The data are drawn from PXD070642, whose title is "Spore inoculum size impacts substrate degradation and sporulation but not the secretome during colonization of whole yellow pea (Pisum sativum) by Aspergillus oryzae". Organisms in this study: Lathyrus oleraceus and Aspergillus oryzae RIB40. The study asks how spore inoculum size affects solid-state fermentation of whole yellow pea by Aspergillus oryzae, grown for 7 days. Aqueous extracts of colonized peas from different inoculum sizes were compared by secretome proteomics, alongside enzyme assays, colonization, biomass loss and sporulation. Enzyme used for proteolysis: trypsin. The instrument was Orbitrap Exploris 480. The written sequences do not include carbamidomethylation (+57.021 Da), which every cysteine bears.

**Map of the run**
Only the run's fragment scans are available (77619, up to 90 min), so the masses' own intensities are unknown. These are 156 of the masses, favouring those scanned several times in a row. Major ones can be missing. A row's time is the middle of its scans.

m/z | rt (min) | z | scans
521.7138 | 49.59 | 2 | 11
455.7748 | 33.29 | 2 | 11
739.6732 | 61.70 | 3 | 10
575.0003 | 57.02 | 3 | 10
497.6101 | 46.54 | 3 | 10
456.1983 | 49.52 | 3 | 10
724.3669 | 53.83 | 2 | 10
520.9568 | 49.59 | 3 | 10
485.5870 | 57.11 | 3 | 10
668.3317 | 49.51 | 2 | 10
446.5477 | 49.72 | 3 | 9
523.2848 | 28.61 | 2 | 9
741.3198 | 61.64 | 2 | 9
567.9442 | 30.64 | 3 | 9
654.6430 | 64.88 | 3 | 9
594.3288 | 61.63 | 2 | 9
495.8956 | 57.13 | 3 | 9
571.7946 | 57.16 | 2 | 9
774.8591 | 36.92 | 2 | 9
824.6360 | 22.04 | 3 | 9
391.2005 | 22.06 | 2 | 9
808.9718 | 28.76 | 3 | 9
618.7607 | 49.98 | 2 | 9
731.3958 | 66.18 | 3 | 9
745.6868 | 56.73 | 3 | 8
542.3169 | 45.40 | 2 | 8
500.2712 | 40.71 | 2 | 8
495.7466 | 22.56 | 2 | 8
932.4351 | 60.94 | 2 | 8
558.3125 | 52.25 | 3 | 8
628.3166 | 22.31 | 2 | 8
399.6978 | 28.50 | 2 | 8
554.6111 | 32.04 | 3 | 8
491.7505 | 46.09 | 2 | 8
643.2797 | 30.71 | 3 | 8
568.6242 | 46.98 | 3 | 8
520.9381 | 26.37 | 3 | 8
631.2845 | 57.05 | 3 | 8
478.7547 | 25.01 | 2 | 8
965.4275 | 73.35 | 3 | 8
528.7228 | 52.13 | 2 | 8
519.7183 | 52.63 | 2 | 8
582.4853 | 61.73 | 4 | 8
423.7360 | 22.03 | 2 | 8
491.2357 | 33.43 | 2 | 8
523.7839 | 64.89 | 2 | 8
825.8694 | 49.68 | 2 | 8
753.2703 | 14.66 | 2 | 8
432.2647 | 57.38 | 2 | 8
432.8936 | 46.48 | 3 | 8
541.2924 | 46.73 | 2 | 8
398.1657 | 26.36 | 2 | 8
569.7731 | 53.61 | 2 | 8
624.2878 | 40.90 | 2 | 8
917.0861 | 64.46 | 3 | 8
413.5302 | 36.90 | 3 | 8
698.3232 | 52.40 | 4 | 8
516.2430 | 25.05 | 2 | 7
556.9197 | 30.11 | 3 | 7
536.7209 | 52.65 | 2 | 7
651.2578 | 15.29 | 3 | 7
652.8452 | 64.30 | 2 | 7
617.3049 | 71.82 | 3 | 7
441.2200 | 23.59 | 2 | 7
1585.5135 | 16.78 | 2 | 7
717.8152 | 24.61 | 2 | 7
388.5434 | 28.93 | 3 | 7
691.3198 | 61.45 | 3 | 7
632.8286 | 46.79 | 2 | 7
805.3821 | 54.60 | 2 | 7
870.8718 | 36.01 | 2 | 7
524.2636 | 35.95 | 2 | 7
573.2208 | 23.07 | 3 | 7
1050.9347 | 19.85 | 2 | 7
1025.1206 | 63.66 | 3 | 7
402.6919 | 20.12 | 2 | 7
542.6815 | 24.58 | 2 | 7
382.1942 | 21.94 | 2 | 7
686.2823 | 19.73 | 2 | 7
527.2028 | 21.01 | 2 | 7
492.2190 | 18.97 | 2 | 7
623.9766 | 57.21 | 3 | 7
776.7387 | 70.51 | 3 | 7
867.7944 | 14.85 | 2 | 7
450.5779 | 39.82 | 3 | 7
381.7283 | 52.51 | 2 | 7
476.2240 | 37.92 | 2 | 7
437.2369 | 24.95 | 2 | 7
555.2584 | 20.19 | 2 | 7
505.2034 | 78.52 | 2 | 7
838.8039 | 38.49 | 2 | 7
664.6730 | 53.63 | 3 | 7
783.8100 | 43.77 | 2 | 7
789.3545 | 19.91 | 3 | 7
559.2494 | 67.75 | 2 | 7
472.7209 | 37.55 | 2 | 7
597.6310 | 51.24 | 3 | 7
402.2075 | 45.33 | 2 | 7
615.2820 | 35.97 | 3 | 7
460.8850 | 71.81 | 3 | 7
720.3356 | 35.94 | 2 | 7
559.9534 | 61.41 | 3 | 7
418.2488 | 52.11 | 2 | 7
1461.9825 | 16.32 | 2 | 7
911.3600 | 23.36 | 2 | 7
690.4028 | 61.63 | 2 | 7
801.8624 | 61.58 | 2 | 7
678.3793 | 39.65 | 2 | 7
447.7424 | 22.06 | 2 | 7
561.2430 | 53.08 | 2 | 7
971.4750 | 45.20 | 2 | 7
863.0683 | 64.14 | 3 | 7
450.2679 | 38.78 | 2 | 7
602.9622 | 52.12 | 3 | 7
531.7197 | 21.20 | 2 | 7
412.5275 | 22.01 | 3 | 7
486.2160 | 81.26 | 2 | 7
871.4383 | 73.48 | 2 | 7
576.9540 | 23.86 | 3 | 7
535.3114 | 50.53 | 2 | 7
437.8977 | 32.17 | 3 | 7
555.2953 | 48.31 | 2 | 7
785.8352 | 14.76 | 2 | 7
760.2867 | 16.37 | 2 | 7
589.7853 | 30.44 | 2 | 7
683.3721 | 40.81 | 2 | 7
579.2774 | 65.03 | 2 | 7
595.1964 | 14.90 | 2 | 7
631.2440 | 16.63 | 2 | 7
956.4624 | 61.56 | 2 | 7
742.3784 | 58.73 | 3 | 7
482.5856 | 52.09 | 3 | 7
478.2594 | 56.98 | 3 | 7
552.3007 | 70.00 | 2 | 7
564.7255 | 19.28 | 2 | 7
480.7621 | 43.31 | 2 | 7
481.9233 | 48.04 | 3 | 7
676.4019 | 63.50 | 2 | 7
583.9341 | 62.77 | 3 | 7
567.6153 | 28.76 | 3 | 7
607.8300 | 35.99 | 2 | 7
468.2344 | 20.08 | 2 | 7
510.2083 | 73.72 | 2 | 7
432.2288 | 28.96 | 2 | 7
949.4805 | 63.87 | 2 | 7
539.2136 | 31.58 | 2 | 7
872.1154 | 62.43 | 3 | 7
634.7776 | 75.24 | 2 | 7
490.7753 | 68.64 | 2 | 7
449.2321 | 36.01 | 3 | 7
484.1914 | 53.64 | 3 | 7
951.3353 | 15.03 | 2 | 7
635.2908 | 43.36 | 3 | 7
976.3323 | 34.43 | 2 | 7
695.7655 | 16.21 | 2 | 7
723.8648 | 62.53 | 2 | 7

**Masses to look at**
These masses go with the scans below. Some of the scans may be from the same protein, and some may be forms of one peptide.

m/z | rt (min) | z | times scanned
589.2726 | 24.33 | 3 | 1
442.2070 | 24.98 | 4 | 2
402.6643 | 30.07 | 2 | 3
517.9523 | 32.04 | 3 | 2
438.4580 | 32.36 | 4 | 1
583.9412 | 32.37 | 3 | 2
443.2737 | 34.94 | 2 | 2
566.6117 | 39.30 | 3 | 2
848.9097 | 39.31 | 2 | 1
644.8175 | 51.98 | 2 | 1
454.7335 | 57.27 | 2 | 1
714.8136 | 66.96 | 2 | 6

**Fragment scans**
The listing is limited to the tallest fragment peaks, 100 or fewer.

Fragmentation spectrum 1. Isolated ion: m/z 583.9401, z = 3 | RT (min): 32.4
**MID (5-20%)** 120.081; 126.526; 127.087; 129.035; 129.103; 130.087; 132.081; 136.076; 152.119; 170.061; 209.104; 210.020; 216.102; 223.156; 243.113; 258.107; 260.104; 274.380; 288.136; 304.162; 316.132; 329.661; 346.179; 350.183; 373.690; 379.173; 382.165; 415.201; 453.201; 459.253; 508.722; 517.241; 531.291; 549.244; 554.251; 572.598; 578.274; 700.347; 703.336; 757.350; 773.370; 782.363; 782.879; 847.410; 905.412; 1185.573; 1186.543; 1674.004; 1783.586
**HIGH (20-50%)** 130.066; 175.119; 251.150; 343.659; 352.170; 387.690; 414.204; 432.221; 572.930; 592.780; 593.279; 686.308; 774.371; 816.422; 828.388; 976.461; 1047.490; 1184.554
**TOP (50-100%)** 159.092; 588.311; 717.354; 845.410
Marked peaks: 175.119 y1, 304.162 y2, 432.221 y3, 531.291 y4, 588.311 y5, 717.354 y6, 845.410 y7, 976.461 y8, 1047.490 y9, 1184.554 y10, 592.780 y10^2, 782.363 y13^2, 316.132 b2, 703.336 b5, 352.170 b5^2, 774.371 b6, 387.690 b6^2, 905.412 b7, 517.241 b8^2, 415.201 y3-NH3, 828.388 y7-NH3, 773.370 y13-H2O^2, 508.722 b8-NH3^2, 288.136 a2, 578.274 precursor-NH3^3, 209.104 HA internal, 223.156 HL-CO internal, 251.150 HL internal, 258.107 QE internal, 159.092 imm. W, 593.279 y10^2+i
Peptide matches: {"WEHLHAMQEGVQER": "almost certain"}

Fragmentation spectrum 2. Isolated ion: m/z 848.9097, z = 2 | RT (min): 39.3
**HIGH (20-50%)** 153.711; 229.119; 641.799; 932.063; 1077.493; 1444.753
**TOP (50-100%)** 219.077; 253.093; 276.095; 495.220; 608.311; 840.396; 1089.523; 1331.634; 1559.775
Marked peaks: 1089.523 y10, 1331.634 y12, 1444.753 y13, 1559.775 y14, 253.093 b2, 495.220 b4, 608.311 b5, 840.396 precursor-NH3^2, 229.119 DL internal
Peptide matches: {"HDLELGEGQEVEVSR": "highly likely"}

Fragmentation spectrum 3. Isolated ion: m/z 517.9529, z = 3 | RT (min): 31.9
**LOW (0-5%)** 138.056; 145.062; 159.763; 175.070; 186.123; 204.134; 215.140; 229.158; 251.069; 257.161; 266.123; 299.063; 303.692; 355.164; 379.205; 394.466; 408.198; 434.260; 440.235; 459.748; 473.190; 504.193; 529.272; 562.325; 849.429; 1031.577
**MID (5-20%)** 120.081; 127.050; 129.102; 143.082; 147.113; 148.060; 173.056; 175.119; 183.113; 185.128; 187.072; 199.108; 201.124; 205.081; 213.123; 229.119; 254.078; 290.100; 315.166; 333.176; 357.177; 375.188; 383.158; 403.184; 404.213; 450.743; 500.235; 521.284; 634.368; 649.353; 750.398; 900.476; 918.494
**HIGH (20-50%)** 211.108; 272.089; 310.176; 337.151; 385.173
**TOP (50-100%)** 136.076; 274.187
Marked peaks: none made
Peptide matches: unknown

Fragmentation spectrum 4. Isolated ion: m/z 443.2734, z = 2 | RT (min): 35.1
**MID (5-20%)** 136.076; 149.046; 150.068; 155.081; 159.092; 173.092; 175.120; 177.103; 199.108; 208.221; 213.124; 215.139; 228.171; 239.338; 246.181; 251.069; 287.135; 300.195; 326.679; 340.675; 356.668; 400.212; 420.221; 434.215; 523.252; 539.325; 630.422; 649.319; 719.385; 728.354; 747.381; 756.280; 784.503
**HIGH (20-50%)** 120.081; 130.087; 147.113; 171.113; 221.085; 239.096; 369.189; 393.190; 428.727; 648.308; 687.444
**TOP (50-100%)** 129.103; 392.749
Marked peaks: 147.113 y1, 246.181 y2, 630.422 y6, 687.444 y7, 784.503 y8, 392.749 y8^2, 199.108 b2, 129.103 y1-H2O, 130.087 y1-NH3, 228.171 y2-H2O, 171.113 a2
Peptide matches: {"TPGGTILVK": "almost certain"}

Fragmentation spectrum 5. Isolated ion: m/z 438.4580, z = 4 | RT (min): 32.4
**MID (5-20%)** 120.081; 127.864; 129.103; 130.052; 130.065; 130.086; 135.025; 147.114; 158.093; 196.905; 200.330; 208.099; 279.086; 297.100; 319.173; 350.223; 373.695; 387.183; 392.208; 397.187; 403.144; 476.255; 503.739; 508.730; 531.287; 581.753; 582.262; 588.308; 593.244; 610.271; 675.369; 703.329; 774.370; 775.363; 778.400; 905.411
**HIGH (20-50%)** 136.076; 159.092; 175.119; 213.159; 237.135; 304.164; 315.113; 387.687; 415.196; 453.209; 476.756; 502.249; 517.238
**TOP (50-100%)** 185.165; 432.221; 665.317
Marked peaks: 175.119 y1, 304.164 y2, 432.221 y3, 531.287 y4, 588.308 y5, 703.329 b5, 774.370 b6, 387.687 b6^2, 905.411 b7, 453.209 b7^2, 517.238 b8^2, 581.753 b9^2, 610.271 b10^2, 158.093 y1-NH3, 415.196 y3-NH3, 208.099 y3-NH3^2, 508.730 b8-NH3^2, 159.092 imm. W
Peptide matches: {"WEHLHAMQEGVQER with an M+1 precursor": "almost certain"}

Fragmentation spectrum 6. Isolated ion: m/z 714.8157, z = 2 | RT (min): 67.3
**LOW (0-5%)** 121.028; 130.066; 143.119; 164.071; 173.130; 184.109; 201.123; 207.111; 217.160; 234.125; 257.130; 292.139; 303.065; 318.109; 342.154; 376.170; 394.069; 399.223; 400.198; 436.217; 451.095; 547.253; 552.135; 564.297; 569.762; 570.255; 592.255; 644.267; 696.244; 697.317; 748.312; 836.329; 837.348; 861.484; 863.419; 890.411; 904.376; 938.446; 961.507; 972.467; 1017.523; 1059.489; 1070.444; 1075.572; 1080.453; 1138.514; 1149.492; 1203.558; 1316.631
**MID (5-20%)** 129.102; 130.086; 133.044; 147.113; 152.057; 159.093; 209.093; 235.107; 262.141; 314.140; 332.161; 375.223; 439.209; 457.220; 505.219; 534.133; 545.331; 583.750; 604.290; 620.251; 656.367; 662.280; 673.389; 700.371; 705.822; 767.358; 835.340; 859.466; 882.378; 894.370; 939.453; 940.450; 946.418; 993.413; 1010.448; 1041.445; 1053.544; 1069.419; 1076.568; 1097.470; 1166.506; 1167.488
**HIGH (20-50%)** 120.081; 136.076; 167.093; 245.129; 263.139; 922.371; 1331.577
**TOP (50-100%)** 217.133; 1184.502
Marked peaks: none made
Peptide matches: unidentified

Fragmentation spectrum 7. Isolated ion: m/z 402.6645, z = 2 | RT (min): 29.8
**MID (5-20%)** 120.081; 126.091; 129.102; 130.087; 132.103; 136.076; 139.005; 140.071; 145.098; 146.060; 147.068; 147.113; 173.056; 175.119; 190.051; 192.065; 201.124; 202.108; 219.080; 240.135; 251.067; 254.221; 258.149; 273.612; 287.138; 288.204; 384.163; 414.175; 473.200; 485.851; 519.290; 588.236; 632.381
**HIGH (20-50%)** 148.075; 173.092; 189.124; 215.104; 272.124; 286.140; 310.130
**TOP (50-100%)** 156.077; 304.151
Marked peaks: none made
Peptide matches: no confident match

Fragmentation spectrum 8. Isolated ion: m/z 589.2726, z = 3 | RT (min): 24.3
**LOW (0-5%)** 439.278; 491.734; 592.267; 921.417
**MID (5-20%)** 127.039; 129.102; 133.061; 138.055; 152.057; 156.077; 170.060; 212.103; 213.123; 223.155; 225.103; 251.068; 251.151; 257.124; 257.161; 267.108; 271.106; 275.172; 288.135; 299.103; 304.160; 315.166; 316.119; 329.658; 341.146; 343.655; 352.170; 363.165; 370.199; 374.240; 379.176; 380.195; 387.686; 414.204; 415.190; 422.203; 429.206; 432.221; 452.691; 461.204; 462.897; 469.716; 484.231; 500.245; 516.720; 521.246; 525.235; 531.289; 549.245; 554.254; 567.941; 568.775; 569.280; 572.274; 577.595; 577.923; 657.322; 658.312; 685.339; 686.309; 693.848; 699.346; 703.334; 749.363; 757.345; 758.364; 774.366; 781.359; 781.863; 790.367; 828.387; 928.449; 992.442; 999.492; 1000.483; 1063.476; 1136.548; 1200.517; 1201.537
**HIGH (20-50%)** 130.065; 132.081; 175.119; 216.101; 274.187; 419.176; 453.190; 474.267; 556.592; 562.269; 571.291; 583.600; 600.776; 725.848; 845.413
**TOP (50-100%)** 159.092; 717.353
Compared with scan 1, this peptide measures about 16.00 Da heavier. The peaks in common include scan 1's b6, b6^2, y1, y2, y3, y4, y6 and y7. Moved by the same mass, divided by the ion's charge: that scan's b7 to 921.417, b8^2 to 525.235, y8 to 992.442, y9 to 1063.476, y10^2 to 600.776.
Marked peaks: 175.119 y1, 304.160 y2, 432.221 y3, 531.289 y4, 717.353 y6, 845.413 y7, 992.442 y8, 1063.476 y9, 600.776 y10^2, 657.322 y11^2, 725.848 y12^2, 484.231 y12^3, 790.367 y13^2, 453.190 b3, 703.334 b5, 352.170 b5^2, 774.366 b6, 387.686 b6^2, 921.417 b7, 461.204 b7^2, 525.235 b8^2, 414.204 y3-H2O, 415.190 y3-NH3, 571.291 y5-NH3, 699.346 y6-H2O, 828.387 y7-NH3, 928.449 y8-CH4SO, 999.492 y9-CH4SO, 1136.548 y10-CH4SO, 568.775 y10-CH4SO^2, 592.267 y10-NH3^2, 693.848 y12-CH4SO^2, 781.359 y13-H2O^2, 781.863 y13-NH3^2, 516.720 b8-NH3^2, 288.135 a2, 567.941 precursor-CH4SO^3, 583.600 precursor-NH3^3, 223.155 HL-CO internal, 251.151 HL internal, 267.108 EH internal, 380.195 EHL internal, 159.092 imm. W, 569.280 y10-CH4SO^2+i
Peptide matches: {"WEHLHAM[Oxidation]QEGVQER": "almost certain"}

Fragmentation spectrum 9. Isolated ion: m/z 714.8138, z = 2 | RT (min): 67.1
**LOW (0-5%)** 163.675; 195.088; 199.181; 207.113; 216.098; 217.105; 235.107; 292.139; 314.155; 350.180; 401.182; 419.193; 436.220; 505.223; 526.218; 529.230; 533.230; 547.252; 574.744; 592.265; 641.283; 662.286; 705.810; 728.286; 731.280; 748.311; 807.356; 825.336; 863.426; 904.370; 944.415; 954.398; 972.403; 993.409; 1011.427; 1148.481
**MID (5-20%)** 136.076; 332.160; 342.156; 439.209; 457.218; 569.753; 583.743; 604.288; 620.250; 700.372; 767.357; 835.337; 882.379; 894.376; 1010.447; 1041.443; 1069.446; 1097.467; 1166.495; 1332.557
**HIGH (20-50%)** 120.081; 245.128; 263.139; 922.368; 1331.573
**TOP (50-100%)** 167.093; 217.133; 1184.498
Marked peaks: 436.220 y4, 1010.447 y10, 1097.467 y11, 1184.498 y12, 641.283 y13^2, 245.128 b2, 332.160 b3, 419.193 b4, 993.409 b10, 547.252 y5-NH3, 1166.495 y12-H2O, 314.155 b3-H2O, 401.182 b4-H2O, 217.133 a2, 705.810 precursor-H2O^2, 216.098 QS internal, 120.081 imm. F
Peptide matches: {"FPSSSSNGTQSSSR": "about even"}

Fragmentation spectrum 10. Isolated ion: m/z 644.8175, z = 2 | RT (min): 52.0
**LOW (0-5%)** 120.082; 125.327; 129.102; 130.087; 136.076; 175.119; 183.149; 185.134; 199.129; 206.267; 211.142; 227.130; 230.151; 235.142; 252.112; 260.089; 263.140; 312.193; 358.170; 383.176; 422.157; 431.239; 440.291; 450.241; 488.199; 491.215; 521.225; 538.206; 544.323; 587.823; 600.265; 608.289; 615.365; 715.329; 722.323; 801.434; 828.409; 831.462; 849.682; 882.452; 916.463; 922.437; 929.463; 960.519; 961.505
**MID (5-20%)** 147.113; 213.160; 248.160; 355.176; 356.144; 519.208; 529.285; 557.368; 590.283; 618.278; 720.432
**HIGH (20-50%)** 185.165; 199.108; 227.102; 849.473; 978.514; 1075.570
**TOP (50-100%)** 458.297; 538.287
Marked peaks: 175.119 y1, 431.239 y4, 544.323 y5, 615.365 y6, 801.434 y7, 916.463 y8, 260.089 b3, 488.199 b5
Peptide matches: {"SGDIDWAIAGQR": "more likely than not"}
Apparently also in the isolation window: IVPEEYVPITK [z=2] - 147.113 y1, 213.160 b2, 248.160 y2, 458.297 y4, 557.368 y5, 720.432 y6, 849.473 y7, 978.514 y8, 1075.570 y9

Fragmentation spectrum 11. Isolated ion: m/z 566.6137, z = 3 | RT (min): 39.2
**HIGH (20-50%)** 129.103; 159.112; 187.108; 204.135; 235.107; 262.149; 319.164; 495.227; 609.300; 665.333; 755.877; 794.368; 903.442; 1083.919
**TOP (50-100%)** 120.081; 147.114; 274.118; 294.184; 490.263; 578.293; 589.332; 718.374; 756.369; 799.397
Marked peaks: 262.149 y2, 490.263 y4, 589.332 y5, 718.374 y6, 903.442 y8, 495.227 b4, 665.333 b6, 794.368 b7
Peptide matches: {"HDLELGEGQEVEVSR with an M+1 precursor": "highly likely"}

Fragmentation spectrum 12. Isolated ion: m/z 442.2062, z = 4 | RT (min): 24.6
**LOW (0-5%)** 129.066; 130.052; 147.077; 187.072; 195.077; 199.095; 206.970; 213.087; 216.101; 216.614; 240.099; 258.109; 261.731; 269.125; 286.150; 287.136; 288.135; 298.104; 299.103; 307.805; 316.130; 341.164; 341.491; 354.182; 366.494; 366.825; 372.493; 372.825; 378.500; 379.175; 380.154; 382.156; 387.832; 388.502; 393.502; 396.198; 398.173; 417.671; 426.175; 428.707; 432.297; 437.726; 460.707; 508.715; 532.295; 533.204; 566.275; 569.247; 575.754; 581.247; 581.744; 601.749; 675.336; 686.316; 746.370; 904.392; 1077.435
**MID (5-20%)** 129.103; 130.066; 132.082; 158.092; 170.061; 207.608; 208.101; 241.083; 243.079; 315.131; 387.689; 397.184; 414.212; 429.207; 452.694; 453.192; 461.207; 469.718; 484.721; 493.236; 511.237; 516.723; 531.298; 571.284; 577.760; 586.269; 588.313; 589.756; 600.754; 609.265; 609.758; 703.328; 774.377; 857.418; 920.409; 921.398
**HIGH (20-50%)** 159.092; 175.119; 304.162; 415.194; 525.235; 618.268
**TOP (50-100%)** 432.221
The same neutral mass as scan 8, in a different charge state and at about the same time. Shared peaks include scan 8's b6^2, b7, b7^2, b8^2, y1, y2, y3 and y4.
Marked peaks: 175.119 y1, 304.162 y2, 432.221 y3, 216.614 y3^2, 531.298 y4, 588.313 y5, 316.130 b2, 453.192 b3, 566.275 b4, 703.328 b5, 774.377 b6, 387.689 b6^2, 921.398 b7, 461.207 b7^2, 307.805 b7^3, 525.235 b8^2, 589.756 b9^2, 393.502 b9^3, 618.268 b10^2, 158.092 y1-NH3, 286.150 y2-H2O, 287.136 y2-NH3, 414.212 y3-H2O, 415.194 y3-NH3, 207.608 y3-H2O^2, 208.101 y3-NH3^2, 571.284 y5-NH3, 516.723 b8-NH3^2, 581.247 b9-NH3^2, 609.265 b10-H2O^2, 609.758 b10-NH3^2, 288.135 a2, 675.336 a5, 746.370 a6, 187.072 EG internal, 240.099 QE-H2O internal, 258.109 QE internal, 315.131 QEG internal, 159.092 imm. W, 581.744 b9-NH3^2+i
Peptide matches: {"WEHLHAM[Oxidation]QEGVQER": "almost certain"}

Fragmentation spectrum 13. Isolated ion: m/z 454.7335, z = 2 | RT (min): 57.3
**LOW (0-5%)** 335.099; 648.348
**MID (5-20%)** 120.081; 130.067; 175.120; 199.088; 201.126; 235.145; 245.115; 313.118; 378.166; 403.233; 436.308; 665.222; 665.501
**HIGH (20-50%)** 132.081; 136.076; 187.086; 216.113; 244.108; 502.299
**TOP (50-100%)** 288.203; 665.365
Marked peaks: 175.120 y1, 288.203 y2, 403.233 y3, 502.299 y4, 665.365 y5, 244.108 b2, 648.348 y5-NH3, 216.113 a2, 378.166 YVD internal, 136.076 imm. Y
Peptide matches: {"GWYVDLR": "almost certain"}

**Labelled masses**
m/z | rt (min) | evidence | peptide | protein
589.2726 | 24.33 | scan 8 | WEHLHAM[Oxidation]QEGVQER | chitinase (Q2U4T9)
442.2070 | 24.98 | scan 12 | WEHLHAM[Oxidation]QEGVQER | chitinase (Q2U4T9)
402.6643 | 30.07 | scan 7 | not assigned | -
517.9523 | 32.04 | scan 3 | not assigned | -
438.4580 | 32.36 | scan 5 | WEHLHAMQEGVQER with an M+1 precursor | chitinase (Q2U4T9)
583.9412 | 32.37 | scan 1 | WEHLHAMQEGVQER | chitinase (Q2U4T9)
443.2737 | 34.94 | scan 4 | TPGGTILVK | Protein HRI1 (Q2TW80)
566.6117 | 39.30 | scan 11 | HDLELGEGQEVEVSR with an M+1 precursor | Protein HRI1 (Q2TW80)
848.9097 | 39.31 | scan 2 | HDLELGEGQEVEVSR | Protein HRI1 (Q2TW80)
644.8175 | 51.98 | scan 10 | SGDIDWAIAGQR (uncertain) | Protein HRI1 (Q2TW80), if the peptide is right
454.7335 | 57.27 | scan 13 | GWYVDLR | Protein HRI1 (Q2TW80)
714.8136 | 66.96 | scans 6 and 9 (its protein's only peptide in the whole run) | FPSSSSNGTQSSSR (only a guess) | Variant 3, Mitochondrial intermediate peptidase (A0A9D5AMM3), if the peptide is right (rests on one peptide)

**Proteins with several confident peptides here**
- Scans 2, 4, 11 and 13: 3 peptides of Protein HRI1 (AO090010000669, Q2TW80). These scans cover residues 40-46, 147-161 and 236-244 of its 257 residues. Scan 10 may belong here too.